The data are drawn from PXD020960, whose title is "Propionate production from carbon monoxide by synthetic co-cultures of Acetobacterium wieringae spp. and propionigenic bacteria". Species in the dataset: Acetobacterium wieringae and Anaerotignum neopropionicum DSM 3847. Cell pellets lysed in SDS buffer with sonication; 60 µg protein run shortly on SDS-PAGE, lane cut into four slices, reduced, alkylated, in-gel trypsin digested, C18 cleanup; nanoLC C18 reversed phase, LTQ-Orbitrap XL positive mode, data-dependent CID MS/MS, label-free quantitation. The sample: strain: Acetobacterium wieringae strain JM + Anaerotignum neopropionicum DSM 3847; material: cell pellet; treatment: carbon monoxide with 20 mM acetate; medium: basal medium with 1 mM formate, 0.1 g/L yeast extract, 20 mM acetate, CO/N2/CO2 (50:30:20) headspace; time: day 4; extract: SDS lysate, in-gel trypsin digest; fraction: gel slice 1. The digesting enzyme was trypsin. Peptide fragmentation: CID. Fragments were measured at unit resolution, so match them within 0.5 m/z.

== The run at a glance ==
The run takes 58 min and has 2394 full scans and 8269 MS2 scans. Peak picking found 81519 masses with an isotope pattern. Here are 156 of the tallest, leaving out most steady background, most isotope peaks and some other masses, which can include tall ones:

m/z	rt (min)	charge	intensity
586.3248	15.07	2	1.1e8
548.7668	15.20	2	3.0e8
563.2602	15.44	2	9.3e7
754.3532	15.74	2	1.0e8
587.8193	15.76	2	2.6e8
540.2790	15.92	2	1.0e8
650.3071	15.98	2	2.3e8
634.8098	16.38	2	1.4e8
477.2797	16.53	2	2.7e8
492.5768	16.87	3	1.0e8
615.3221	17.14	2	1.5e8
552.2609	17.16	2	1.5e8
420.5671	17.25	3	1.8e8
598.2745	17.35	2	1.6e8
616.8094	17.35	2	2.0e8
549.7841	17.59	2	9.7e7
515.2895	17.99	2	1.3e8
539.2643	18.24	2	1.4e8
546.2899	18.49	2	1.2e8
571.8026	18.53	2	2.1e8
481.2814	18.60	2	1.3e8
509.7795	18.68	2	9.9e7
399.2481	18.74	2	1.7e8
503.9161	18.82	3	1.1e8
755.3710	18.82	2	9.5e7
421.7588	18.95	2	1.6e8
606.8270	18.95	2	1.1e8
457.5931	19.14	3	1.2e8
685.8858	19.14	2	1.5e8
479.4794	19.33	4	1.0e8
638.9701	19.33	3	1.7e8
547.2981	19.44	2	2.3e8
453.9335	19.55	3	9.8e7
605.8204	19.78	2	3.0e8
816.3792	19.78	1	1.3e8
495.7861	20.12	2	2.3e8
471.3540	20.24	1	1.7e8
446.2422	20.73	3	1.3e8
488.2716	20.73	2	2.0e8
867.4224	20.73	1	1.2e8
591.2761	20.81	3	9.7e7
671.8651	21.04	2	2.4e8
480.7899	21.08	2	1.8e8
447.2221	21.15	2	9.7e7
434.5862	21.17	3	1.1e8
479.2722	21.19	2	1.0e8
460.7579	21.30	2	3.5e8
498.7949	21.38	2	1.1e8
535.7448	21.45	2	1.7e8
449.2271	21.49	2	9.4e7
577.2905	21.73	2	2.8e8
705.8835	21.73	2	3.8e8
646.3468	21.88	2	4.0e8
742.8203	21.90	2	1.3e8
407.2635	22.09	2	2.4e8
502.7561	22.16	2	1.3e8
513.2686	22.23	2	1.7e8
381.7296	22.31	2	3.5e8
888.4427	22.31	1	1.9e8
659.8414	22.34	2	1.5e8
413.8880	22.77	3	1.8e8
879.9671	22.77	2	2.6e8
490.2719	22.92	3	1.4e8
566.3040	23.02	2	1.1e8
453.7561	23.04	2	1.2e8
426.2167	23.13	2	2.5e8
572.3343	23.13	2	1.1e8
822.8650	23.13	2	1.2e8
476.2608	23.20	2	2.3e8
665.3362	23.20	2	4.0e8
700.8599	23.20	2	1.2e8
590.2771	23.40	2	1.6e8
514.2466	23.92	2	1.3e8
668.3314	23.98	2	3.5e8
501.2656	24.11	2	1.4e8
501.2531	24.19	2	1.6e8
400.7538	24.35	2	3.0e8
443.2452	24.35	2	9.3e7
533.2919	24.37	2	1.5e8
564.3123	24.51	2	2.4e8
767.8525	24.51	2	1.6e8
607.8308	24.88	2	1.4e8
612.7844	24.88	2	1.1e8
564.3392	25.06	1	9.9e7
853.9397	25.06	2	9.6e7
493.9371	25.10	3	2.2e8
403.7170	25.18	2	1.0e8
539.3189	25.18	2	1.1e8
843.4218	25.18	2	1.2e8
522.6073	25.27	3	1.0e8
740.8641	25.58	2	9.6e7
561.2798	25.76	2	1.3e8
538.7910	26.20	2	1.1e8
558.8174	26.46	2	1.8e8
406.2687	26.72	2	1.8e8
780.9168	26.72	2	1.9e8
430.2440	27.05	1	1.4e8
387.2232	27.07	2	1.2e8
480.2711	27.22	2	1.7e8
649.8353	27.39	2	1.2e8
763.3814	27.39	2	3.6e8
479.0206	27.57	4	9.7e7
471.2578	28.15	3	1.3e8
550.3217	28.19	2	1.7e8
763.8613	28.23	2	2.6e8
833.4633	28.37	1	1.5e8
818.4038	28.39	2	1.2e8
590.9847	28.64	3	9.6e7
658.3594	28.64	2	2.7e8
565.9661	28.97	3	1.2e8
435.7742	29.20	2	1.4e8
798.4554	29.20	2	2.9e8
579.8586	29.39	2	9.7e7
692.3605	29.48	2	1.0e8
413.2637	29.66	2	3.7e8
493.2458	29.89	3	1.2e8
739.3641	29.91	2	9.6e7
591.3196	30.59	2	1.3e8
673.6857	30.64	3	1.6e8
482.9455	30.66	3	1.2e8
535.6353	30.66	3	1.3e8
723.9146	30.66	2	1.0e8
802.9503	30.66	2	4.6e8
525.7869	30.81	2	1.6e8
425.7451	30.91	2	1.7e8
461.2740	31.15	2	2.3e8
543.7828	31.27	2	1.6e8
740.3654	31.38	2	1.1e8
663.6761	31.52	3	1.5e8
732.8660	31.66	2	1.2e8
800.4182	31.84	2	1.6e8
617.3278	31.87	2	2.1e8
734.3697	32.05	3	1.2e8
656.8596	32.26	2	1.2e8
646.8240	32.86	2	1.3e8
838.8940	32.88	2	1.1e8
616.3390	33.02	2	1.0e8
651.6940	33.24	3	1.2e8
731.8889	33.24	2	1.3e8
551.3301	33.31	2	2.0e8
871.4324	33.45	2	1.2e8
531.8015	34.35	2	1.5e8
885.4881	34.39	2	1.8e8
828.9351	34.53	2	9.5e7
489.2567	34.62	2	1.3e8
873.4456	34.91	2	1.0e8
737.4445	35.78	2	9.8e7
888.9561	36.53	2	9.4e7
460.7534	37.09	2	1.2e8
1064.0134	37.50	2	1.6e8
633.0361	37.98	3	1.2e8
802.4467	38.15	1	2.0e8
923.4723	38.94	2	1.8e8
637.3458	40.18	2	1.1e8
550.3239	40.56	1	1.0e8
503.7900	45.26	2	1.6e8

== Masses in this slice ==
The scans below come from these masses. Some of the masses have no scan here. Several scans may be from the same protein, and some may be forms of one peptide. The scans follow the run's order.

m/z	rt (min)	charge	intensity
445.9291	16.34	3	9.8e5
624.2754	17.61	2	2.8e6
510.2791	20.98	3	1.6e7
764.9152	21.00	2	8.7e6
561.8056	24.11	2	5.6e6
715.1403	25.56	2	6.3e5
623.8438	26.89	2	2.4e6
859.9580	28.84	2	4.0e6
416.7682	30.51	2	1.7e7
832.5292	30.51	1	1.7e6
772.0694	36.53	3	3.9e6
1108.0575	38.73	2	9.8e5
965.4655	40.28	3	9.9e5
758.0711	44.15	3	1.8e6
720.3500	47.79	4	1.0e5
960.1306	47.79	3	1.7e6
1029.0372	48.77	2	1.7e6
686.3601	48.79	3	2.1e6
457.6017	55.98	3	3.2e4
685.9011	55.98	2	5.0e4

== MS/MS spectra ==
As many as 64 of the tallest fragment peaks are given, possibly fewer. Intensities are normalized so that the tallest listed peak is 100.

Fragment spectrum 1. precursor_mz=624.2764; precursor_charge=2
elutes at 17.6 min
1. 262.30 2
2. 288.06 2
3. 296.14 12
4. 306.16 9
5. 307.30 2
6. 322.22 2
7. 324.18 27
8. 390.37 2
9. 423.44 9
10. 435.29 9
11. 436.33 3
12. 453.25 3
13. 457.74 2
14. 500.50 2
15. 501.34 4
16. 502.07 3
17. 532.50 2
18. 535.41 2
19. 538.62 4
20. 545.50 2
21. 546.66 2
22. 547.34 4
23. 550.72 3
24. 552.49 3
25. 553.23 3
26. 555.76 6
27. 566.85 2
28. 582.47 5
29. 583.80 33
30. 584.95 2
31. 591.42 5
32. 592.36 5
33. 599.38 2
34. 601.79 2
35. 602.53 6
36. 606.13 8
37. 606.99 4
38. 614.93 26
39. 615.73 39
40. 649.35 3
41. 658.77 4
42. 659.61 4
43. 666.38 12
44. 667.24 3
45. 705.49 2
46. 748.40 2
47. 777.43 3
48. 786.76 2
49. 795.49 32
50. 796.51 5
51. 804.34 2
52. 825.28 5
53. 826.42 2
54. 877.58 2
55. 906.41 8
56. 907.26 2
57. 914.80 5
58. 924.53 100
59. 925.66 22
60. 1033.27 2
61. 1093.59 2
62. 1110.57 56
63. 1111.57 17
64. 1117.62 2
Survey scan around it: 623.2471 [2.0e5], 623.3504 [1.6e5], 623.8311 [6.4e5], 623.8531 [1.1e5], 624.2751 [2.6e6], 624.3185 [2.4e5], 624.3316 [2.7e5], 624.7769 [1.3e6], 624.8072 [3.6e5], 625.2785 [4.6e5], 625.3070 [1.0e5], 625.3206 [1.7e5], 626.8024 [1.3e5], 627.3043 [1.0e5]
Fragment ions: 423.44 -> y3+ +TFR, 552.49 -> y4+ +E, 666.38 -> y5+ +N, 795.49 -> y6+ +E, 924.53 -> y7+ +E, 1110.57 -> y8+ +W, 324.18 -> b2+ +HW, 453.25 -> b3+ +E, 582.47 -> b4+ +E, 825.28 -> b6+ +NE, 649.35 -> y5-NH3+, 777.43 -> y6-H2O+, 906.41 -> y7-H2O+, 306.16 -> b2-H2O+, 435.29 -> b3-H2O+, 296.14 -> a2+, 615.73 -> parent-H2O++, 436.33 -> b3-H2O+ M+1, 667.24 -> y5+ M+1, 796.51 -> y6+ M+1, 826.42 -> b6+ M+1, 907.26 -> y7-H2O+ M+1, 925.66 -> y7+ M+1, 1111.57 -> y8+ M+1
Putative peptide: HWEENETFR [confident, 99%]

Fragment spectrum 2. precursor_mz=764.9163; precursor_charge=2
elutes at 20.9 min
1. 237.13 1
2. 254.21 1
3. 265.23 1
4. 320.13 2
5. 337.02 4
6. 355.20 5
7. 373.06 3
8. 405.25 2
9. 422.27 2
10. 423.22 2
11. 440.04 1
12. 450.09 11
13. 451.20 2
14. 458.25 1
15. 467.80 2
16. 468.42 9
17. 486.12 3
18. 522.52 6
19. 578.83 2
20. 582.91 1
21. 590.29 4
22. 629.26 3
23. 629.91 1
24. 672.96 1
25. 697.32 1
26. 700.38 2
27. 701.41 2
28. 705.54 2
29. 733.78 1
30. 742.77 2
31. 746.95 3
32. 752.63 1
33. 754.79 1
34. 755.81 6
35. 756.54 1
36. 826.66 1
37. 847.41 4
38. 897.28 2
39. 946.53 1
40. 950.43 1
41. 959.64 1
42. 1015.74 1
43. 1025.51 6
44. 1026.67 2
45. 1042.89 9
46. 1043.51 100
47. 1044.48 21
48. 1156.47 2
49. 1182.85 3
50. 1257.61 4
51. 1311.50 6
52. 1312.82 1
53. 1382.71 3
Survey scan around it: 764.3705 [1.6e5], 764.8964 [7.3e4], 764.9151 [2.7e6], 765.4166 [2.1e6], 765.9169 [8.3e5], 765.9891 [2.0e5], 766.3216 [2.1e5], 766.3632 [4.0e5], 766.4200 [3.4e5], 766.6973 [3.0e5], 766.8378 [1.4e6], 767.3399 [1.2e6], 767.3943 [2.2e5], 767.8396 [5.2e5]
Fragment ions: 590.29 -> y5+, 847.41 -> y8+ +AAD, 1043.51 -> y10+ +PV, 522.52 -> y10++, 1156.47 -> y11+ +I, 578.83 -> y11++, 1257.61 -> y12+ +T, 629.26 -> y12++, 373.06 -> b4+, 486.12 -> b5+ +I, 1182.85 -> b12+, 1311.50 -> b13+ +E, 1382.71 -> b14+ +A, 1025.51 -> y10-H2O+, 355.20 -> b4-H2O+, 468.42 -> b5-H2O+, 755.81 -> parent-H2O++, 1026.67 -> y10-H2O+ M+1, 1044.48 -> y10+ M+1
Putative peptide: GTITIPVAADKDEAK [confident, 99%]

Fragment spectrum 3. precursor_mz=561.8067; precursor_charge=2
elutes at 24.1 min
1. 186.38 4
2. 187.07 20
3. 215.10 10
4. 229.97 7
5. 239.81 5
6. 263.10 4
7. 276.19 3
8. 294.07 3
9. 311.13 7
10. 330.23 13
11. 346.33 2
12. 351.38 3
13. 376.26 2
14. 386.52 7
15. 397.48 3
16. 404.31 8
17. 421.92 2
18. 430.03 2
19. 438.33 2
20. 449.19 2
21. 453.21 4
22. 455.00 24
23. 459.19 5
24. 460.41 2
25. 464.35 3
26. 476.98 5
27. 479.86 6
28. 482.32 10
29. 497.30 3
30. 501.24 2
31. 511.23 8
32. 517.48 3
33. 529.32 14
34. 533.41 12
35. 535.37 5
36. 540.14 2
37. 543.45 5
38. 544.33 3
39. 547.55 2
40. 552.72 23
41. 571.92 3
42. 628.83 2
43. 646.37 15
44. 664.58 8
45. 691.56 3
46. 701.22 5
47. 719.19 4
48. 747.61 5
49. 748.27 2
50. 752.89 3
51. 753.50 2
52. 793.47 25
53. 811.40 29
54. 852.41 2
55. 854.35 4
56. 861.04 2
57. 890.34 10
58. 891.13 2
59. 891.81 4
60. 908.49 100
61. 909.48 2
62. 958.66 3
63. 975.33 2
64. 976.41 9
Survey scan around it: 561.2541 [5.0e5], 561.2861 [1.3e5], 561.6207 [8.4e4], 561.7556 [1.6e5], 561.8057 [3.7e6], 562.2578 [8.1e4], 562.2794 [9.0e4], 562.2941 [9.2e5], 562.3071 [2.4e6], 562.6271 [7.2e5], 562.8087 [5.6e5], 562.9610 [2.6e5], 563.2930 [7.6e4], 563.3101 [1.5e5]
Fragment ions: 276.19 -> y2+ +EK, 404.31 -> y3+ +K, 533.41 -> y4+ +E, 646.37 -> y5+ +L, 793.47 -> y6+ +F, 908.49 -> y7+ +D, 455.00 -> y7++, 215.10 -> b2+ +TI, 330.23 -> b3+ +D, 976.41 -> b8+, 459.19 -> b4-H2O+, 187.07 -> a2+, 552.72 -> parent-H2O++, 909.48 -> y7+ M+1
Putative peptide: TIDFLEKEK [confident, 99%]

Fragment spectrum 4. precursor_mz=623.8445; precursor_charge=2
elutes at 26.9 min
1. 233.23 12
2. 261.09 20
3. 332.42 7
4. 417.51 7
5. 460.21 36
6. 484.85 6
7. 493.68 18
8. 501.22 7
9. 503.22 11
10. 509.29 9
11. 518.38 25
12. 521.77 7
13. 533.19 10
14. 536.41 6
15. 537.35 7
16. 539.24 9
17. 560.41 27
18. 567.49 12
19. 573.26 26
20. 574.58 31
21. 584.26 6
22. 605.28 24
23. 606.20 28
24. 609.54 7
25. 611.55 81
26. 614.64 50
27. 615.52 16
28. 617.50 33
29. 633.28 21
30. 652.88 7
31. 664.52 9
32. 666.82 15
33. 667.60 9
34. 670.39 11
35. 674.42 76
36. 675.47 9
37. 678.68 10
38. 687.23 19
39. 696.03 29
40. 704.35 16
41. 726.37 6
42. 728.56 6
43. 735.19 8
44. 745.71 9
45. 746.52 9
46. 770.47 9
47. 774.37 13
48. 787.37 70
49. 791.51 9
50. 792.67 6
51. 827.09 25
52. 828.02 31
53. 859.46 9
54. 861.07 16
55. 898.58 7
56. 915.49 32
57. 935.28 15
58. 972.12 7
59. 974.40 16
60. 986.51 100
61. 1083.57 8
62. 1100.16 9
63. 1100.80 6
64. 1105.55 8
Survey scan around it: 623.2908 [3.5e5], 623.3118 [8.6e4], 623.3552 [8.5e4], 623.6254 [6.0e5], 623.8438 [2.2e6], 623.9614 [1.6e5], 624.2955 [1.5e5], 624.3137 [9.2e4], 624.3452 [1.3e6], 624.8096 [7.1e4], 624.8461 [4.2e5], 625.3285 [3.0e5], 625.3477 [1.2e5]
Fragment ions: 503.22 -> y4+, 560.41 -> y5+ +G, 674.42 -> y6+ +N, 787.37 -> y7+ +L, 915.49 -> y8+ +Q, 986.51 -> y9+ +A, 493.68 -> y9++, 567.49 -> y10++ +F, 261.09 -> b2+ +IF, 460.21 -> b4+ +AQ, 573.26 -> b5+ +L, 687.23 -> b6+ +N, 859.46 -> b8+ +GD, 484.85 -> y9-H2O++, 670.39 -> b6-NH3+, 726.37 -> b7-H2O+, 1083.57 -> b10-NH3+, 233.23 -> a2+, 614.64 -> parent-H2O++, 675.47 -> y6+ M+1
Putative peptide: IFAQLNGDLQK [confident, 99%]

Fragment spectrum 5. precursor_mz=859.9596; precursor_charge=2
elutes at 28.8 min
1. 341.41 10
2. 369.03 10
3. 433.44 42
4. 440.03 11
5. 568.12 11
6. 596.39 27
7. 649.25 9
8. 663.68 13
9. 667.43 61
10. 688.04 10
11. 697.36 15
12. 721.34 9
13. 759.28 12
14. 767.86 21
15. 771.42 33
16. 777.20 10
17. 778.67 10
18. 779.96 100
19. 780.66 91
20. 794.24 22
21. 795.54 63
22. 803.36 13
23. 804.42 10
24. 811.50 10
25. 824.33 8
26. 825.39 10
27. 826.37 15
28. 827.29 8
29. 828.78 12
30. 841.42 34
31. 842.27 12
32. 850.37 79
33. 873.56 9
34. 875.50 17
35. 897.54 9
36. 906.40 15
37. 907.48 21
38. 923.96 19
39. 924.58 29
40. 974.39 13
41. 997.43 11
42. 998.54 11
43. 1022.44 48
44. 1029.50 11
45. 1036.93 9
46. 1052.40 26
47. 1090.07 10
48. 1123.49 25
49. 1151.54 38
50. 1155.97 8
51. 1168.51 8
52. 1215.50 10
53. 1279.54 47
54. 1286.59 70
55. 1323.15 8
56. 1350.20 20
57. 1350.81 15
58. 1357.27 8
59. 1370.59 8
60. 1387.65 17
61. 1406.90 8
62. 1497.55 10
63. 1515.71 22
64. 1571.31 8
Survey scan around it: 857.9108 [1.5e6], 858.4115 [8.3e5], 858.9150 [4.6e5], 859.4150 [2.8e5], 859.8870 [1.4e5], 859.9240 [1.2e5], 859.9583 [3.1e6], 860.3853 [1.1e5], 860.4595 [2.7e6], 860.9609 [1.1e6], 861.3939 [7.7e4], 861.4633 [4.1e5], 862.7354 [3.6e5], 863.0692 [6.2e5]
Fragment ions: 433.44 -> y4+, 596.39 -> y5+ +Y, 667.43 -> y6+ +A, 795.54 -> y7+ +Q, 1022.44 -> y9+ +NI, 1151.54 -> y10+ +E, 1279.54 -> y11+ +Q, 1350.81 -> y12+ +A, 767.86 -> y14++ +AL, 824.33 -> y15++ +I, 369.03 -> b4+, 440.03 -> b5+ +A, 568.12 -> b6+ +Q, 697.36 -> b7+ +E, 811.50 -> b8+ +N, 924.58 -> b9+ +I, 1052.40 -> b10+ +Q, 1123.49 -> b11+ +A, 1286.59 -> b12+ +Y, 1387.65 -> b13+ +T, 1515.71 -> b14+ +Q, 649.25 -> y6-H2O+, 794.24 -> b8-NH3+, 906.40 -> b9-H2O+, 907.48 -> b9-NH3+, 1370.59 -> b13-NH3+
Putative peptide: AIALAQENIQAYTQGK [confident, 99%]

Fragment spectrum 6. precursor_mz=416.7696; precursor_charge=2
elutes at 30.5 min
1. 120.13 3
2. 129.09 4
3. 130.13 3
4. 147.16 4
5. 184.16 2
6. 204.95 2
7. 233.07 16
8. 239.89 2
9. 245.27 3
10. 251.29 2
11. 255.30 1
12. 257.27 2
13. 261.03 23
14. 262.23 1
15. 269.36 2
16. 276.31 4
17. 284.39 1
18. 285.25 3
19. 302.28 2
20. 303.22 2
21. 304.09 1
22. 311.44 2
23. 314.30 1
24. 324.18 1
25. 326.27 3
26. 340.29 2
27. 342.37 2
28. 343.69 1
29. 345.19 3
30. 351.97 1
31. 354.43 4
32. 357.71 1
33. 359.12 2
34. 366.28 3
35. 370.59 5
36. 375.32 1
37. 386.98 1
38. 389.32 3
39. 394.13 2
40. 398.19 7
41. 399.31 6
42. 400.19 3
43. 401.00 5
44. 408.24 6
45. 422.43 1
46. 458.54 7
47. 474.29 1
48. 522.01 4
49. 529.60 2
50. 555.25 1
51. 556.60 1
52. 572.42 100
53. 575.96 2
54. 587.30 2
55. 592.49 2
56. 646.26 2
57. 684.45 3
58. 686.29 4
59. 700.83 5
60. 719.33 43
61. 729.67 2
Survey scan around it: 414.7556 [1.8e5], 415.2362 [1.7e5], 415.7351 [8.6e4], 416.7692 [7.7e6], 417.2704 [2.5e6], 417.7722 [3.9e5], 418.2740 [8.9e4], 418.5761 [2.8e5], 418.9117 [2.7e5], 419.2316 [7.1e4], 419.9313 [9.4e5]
Fragment ions: 147.16 -> y1+ +K, 345.19 -> y3+ +VV, 572.42 -> y5+ +NI, 719.33 -> y6+ +F, 261.03 -> b2+ +IF, 587.30 -> b5+ +NIV, 686.29 -> b6+ +V, 129.09 -> y1-H2O+, 233.07 -> a2+, 120.13 -> imm. F
Putative peptide: IFNIVVK [confident, 99%]

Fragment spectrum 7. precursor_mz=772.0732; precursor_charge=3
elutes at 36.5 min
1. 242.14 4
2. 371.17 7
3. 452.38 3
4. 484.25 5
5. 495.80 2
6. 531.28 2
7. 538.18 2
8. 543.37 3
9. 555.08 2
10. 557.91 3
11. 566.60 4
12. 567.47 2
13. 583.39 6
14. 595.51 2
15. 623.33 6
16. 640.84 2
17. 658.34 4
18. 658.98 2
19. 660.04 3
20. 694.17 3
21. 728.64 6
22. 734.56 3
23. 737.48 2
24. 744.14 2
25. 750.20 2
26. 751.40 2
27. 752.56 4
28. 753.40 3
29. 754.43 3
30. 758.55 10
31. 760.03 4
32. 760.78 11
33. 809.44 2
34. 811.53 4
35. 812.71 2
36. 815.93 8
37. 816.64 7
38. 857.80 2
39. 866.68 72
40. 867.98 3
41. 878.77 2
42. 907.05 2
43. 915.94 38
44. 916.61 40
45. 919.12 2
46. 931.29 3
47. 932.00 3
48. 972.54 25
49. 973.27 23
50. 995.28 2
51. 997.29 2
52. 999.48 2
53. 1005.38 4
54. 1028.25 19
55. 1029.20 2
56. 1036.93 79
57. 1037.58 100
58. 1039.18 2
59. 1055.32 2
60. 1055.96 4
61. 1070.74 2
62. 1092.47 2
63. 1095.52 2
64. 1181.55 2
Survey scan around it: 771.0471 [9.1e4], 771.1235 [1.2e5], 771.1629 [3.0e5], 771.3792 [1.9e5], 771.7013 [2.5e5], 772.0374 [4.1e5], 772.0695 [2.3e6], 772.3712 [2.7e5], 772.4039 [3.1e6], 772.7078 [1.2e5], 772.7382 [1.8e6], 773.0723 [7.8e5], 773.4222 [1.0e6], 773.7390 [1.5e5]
Fragment ions: 811.53 -> y7+, 1095.52 -> y10+ +GQV, 658.34 -> y12++ +GY, 758.55 -> y14++ +EA, 815.93 -> y15++ +D, 866.68 -> y16++ +T, 915.94 -> y17++ +V, 972.54 -> y18++ +I, 1036.93 -> y19++ +E, 242.14 -> b2+ +LQ, 371.17 -> b3+ +E, 484.25 -> b4+ +I, 583.39 -> b5+ +V, 999.48 -> b9+, 752.56 -> b14++, 1028.25 -> y19-H2O++, 812.71 -> y7+ M+1
Putative peptide: LQEIVTDEAGYGQVLETAIHK [confident, 99%]

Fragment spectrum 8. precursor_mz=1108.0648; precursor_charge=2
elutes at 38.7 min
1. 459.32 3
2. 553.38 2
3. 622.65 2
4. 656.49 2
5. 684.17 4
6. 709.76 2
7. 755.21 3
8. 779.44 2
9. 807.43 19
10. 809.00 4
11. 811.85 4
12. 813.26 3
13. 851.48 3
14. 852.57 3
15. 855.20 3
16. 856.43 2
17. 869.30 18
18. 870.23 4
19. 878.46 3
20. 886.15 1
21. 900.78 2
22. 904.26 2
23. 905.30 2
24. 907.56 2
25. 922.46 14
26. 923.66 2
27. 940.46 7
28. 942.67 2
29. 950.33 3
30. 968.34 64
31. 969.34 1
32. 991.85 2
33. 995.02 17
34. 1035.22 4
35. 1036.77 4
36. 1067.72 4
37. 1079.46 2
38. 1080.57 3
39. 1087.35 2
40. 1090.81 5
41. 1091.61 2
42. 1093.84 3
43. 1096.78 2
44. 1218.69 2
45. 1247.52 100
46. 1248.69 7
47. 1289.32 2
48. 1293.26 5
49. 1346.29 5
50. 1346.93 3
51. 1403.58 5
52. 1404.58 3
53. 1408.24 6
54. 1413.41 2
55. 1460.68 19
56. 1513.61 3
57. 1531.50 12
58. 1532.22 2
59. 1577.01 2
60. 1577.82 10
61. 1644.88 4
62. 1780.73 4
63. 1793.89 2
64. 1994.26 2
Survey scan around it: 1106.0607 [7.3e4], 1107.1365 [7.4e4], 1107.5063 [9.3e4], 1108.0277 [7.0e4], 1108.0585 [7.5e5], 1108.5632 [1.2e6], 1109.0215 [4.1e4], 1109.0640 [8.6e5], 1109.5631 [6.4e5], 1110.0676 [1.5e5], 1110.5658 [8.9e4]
Fragment ions: 807.43 -> y7+, 1035.22 -> y9+ +ID, 1247.52 -> y11+ +PD, 1346.29 -> y12+ +V, 1403.58 -> y13+ +G, 1460.68 -> y14+ +G, 1531.50 -> y15+ +A, 684.17 -> b7+, 755.21 -> b8+ +A, 869.30 -> b10+ +GG, 968.34 -> b11+ +V, 1780.73 -> b18+, 904.26 -> y8-H2O+, 905.30 -> y8-NH3+, 1513.61 -> y15-H2O+, 851.48 -> b10-H2O+, 950.33 -> b11-H2O+, 940.46 -> a11+, 922.46 -> y8+ or y18++, 870.23 -> b10+ M+1, 969.34 -> b11+ M+1, 1248.69 -> y11+ M+1, 1404.58 -> y13+ M+1
Putative peptide: SGEVVVIAGGVPDIDPQFC(+57.02)AGK [fairly confident, 90%]

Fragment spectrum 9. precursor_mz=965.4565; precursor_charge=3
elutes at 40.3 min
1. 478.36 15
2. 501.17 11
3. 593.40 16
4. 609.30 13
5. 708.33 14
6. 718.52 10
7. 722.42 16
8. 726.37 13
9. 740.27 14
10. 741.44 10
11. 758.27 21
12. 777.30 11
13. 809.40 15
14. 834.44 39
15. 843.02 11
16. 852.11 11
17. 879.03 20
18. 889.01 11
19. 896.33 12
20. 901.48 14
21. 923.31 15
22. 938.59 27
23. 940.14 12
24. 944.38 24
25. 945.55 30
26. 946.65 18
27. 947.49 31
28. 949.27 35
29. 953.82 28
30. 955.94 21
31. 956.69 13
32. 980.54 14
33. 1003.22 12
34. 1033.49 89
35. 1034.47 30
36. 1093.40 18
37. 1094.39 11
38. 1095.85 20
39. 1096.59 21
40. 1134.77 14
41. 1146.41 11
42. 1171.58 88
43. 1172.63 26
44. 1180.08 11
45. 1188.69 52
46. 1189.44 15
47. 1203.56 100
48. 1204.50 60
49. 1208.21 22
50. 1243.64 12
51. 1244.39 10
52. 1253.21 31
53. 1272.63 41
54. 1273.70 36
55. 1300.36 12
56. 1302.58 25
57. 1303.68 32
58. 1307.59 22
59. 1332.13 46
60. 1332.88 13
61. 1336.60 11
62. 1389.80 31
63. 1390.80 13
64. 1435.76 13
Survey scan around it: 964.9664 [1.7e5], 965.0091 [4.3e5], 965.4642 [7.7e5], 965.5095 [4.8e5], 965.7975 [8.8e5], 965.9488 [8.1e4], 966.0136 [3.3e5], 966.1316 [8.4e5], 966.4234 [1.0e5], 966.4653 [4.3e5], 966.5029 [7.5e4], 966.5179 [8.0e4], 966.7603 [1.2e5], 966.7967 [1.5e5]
Fragment ions: 609.30 -> y5+, 722.42 -> y6+ +I, 809.40 -> y7+ +S, 923.31 -> y8+ +N, 980.54 -> y9+ +G, 1093.40 -> y10+ +L, 1307.59 -> y12+ +DV, 889.01 -> y16++, 1188.69 -> y22++, 1253.21 -> y23++ +E, 1303.68 -> y24++ +T, 1332.13 -> y25++ +G, 852.11 -> b16++, 901.48 -> b17++ +V, 1208.21 -> b23++, 501.17 -> b5-H2O+, 843.02 -> b16-H2O++, 1134.77 -> b22-H2O++, 1003.22 -> y18++ or b10+, 1094.39 -> y10+ M+1
Putative peptide: C(+57.02)AGTEGQGEIDLDKIDVLGNSIESVM(+15.99)K [fairly confident, 90%]

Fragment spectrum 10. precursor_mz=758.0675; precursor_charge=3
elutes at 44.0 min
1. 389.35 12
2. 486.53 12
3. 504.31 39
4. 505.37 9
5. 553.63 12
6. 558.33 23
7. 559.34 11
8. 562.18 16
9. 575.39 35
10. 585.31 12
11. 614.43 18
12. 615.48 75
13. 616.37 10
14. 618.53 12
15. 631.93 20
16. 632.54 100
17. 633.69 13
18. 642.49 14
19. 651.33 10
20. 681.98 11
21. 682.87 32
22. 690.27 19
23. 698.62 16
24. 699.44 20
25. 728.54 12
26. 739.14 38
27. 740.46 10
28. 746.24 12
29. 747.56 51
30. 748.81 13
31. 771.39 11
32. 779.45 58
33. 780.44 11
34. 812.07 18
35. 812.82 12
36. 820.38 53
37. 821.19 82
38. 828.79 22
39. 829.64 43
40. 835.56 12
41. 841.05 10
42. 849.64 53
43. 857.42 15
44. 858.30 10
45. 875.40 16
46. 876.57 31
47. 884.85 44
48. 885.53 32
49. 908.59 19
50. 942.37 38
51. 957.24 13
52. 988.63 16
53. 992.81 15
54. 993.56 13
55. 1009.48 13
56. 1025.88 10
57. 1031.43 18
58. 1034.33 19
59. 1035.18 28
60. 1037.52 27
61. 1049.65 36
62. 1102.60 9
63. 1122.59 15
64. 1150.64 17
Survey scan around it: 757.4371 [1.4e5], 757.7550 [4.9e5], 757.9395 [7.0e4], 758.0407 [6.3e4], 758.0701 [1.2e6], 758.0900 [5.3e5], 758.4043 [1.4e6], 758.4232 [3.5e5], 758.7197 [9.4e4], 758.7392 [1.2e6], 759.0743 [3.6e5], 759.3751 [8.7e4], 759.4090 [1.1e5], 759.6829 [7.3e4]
Fragment ions: 389.35 -> y3+ +TLR, 504.31 -> y4+ +D, 575.39 -> y5+ +A, 779.45 -> y7+ +FG, 908.59 -> y8+ +E, 1037.52 -> y9+ +E, 1150.64 -> y10+ +I, 632.54 -> y11++ +I, 681.98 -> y12++ +V, 739.14 -> y13++ +N, 585.31 -> b6+, 699.44 -> b7+ +N, 1122.59 -> b11+, 562.18 -> b11++, 618.53 -> b12++ +I, 682.87 -> b13++ +E, 747.56 -> b14++ +E, 821.19 -> b15++ +F, 849.64 -> b16++ +G, 884.85 -> b17++ +A, 942.37 -> b18++ +D, 1049.65 -> b20++ +TL, 558.33 -> y5-NH3+, 559.34 -> y5-NH3+ M+1, 780.44 -> y7+ M+1
Putative peptide: SKGNVVNPNVIIEEFGADTLR [confident, 99%]

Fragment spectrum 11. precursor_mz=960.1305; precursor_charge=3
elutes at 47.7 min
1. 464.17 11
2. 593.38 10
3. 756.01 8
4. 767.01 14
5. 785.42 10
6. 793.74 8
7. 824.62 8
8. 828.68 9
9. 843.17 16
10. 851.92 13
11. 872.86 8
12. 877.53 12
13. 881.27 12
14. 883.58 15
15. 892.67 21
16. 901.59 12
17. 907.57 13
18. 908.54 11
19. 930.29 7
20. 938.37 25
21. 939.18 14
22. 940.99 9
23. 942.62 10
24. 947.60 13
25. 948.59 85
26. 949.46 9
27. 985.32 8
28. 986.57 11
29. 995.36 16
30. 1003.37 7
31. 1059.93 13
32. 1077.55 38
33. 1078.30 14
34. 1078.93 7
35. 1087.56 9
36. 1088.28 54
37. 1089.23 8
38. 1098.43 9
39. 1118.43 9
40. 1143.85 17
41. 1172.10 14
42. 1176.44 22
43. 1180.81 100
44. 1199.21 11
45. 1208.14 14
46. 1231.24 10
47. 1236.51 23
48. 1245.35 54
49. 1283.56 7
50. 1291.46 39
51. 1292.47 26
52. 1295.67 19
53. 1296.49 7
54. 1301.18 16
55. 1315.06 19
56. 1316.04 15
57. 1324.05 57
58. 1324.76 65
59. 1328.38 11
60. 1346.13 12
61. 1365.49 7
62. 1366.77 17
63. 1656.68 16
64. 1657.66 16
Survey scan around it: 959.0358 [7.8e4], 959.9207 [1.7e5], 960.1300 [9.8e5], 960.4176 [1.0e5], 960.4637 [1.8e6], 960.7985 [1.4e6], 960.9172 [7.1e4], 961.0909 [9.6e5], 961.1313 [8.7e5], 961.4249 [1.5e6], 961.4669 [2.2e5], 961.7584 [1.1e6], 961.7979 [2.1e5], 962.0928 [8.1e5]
Relative to scan 9, the neutral mass is about 15.98 Da lighter. Recurring here: that scan's b16++, b17++ and b23++. Shifted by that mass, divided by the ion's charge: that scan's y5+ to 593.38, y10+ to 1077.55, y12+ to 1291.46, y16++ to 881.27, y22++ to 1180.81.
Fragment ions: 464.17 -> y4+, 593.38 -> y5+ +E, 1077.55 -> y10+, 1176.44 -> y11+ +V, 1291.46 -> y12+ +D, 767.01 -> y14++ +KI, 881.27 -> y16++ +LD, 938.37 -> y17++ +D, 995.36 -> y18++ +I, 1059.93 -> y19++ +E, 1088.28 -> y20++ +G, 1180.81 -> y22++ +GQ, 1245.35 -> y23++ +E, 1295.67 -> y24++ +T, 1324.05 -> y25++ +G, 1003.37 -> b10+, 1118.43 -> b11+ +D, 1231.24 -> b12+ +L, 851.92 -> b16++, 901.59 -> b17++ +V, 1208.14 -> b23++, 1301.18 -> b25++ +SV, 1366.77 -> b26++ +M, 1078.93 -> y20-H2O++, 985.32 -> b10-H2O+, 1328.38 -> b13-H2O+, 785.42 -> b15-H2O++, 824.62 -> y15++ or y23-H2O+++, 1292.47 -> y12+ M+1
Putative peptide: C(+57.02)AGTEGQGEIDLDKIDVLGNSIESVMK [confident, 99%]

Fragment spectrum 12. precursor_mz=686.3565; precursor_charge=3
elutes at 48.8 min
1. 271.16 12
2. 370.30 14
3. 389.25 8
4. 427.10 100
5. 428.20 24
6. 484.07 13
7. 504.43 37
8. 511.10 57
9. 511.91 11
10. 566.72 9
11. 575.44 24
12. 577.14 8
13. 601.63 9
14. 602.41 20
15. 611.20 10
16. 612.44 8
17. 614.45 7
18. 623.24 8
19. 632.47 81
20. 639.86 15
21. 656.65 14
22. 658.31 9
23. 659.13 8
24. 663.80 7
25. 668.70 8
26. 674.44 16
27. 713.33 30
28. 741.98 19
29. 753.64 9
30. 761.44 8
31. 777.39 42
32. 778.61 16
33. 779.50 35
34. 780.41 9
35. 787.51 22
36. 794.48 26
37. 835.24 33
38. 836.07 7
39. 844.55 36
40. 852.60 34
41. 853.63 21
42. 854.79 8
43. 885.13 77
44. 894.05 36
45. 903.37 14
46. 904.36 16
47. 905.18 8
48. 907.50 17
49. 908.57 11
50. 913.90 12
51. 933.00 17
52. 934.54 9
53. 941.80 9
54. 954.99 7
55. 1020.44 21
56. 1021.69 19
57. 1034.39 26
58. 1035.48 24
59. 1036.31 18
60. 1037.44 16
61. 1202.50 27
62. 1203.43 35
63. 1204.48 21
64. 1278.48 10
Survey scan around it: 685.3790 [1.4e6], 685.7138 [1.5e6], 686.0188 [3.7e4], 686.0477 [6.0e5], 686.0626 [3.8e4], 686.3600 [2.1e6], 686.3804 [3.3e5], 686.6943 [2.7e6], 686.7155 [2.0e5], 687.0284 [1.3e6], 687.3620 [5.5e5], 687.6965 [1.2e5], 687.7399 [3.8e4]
Compared with scan 10, this peptide measures about 215.13 Da lighter. Recurring here: that scan's y3+, y4+, y5+, y7+ and y8+. Shifted by that mass, divided by the ion's charge: that scan's b6+ to 370.30 (b4+ here), b11+ to 907.50 (b9+ here), b12++ to 511.10 (b10++ here), b14++ to 639.86 (b12++ here), b15++ to 713.33 (b13++ here).
Fragment ions: 389.25 -> y3+ +TLR, 504.43 -> y4+ +D, 575.44 -> y5+ +A, 632.47 -> y6+ +G, 779.50 -> y7+ +F, 908.57 -> y8+ +E, 787.51 -> y14++, 844.55 -> y15++ +N, 894.05 -> y16++ +V, 271.16 -> b3+ +GNV, 370.30 -> b4+ +V, 794.48 -> b8+, 907.50 -> b9+ +I, 511.10 -> b10++ +I, 639.86 -> b12++ +EE, 713.33 -> b13++ +F, 741.98 -> b14++ +G, 777.39 -> b15++ +A, 835.24 -> b16++ +D, 614.45 -> y6-H2O+, 761.44 -> y7-H2O+, 780.41 -> y7+ M+1
Putative peptide: GNVVNPNVIIEEFGADTLR [fairly confident, 90%]

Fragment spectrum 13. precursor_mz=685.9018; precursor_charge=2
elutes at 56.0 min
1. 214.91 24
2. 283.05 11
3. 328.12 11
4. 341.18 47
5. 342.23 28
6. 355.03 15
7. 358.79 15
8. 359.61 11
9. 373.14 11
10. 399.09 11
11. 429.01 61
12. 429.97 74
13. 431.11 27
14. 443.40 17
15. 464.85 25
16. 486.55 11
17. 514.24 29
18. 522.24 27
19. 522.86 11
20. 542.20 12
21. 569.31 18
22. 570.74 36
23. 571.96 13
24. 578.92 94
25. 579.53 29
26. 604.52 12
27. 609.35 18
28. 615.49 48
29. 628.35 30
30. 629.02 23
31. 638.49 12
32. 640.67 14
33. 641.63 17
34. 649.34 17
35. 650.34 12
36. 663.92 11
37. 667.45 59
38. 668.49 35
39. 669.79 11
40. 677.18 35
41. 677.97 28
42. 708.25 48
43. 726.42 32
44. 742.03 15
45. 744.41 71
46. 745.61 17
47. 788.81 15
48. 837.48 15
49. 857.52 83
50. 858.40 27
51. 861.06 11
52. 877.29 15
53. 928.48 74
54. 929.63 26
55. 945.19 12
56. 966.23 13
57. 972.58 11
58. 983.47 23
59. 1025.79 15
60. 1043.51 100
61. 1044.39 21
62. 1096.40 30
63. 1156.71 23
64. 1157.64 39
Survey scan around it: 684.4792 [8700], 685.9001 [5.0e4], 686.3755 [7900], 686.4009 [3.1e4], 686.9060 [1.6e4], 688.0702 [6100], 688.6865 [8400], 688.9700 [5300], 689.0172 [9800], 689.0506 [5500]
Fragment ions: 615.49 -> y5+, 744.41 -> y6+ +E, 857.52 -> y7+ +L, 928.48 -> y8+ +A, 464.85 -> y8++, 1043.51 -> y9+ +D, 522.24 -> y9++, 1156.71 -> y10+ +L, 578.92 -> y10++, 628.35 -> y11++ +V, 214.91 -> b2+ +DV, 328.12 -> b3+ +L, 443.40 -> b4+ +D, 514.24 -> b5+ +A, 983.47 -> b9+, 1096.40 -> b10+ +L, 609.35 -> b6-H2O+, 677.18 -> parent-H2O++, 858.40 -> y7+ M+1, 929.63 -> y8+ M+1, 1044.39 -> y9+ M+1
Putative peptide: DVLDALENLLKK [confident, 99%]

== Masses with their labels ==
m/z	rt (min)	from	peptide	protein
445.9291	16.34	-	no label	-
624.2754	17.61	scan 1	HWEENETFR	leuS
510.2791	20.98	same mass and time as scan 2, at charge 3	GTITIPVAADKDEAK	leuS
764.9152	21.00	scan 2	GTITIPVAADKDEAK	leuS
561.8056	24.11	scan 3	TIDFLEKEK	leuS
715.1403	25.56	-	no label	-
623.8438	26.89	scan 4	IFAQLNGDLQK	DUF362 domain-containing protein (A0ABY6HD70)
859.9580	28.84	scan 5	AIALAQENIQAYTQGK	leuS
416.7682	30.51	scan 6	IFNIVVK	leuS
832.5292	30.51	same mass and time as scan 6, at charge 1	IFNIVVK	leuS
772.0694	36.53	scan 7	LQEIVTDEAGYGQVLETAIHK	leuS
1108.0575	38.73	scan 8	SGEVVVIAGGVPDIDPQFC(+57.02)AGK	DUF362 domain-containing protein (A0ABY6HD70)
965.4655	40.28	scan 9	C(+57.02)AGTEGQGEIDLDKIDVLGNSIESVM(+15.99)K	DUF362 domain-containing protein (A0ABY6HD70)
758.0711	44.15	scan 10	SKGNVVNPNVIIEEFGADTLR	leuS
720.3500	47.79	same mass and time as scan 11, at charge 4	C(+57.02)AGTEGQGEIDLDKIDVLGNSIESVMK	DUF362 domain-containing protein (A0ABY6HD70)
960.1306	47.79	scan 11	C(+57.02)AGTEGQGEIDLDKIDVLGNSIESVMK	DUF362 domain-containing protein (A0ABY6HD70)
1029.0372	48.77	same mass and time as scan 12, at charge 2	GNVVNPNVIIEEFGADTLR	leuS
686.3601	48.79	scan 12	GNVVNPNVIIEEFGADTLR	leuS
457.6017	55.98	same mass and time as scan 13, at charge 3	DVLDALENLLKK	Patatin-like phospholipase family protein (A0ABY6HG36)
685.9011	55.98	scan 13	DVLDALENLLKK	Patatin-like phospholipase family protein (A0ABY6HG36)

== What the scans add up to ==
- Scans 1, 2, 3, 5, 6, 7, 10 and 12: 8 peptides of Leucine--tRNA ligase (leuS, A0A1F2PEZ4). These scans cover residues 16-24, 399-407, 585-605, 638-658, 755-785 and 797-803 of its 803 residues.
- Scans 4, 8, 9 and 11: 3 peptides of DUF362 domain-containing protein (LNN31_12040, A0ABY6HD70). These scans cover residues 280-306, 358-379 and 418-428 of its 433 residues.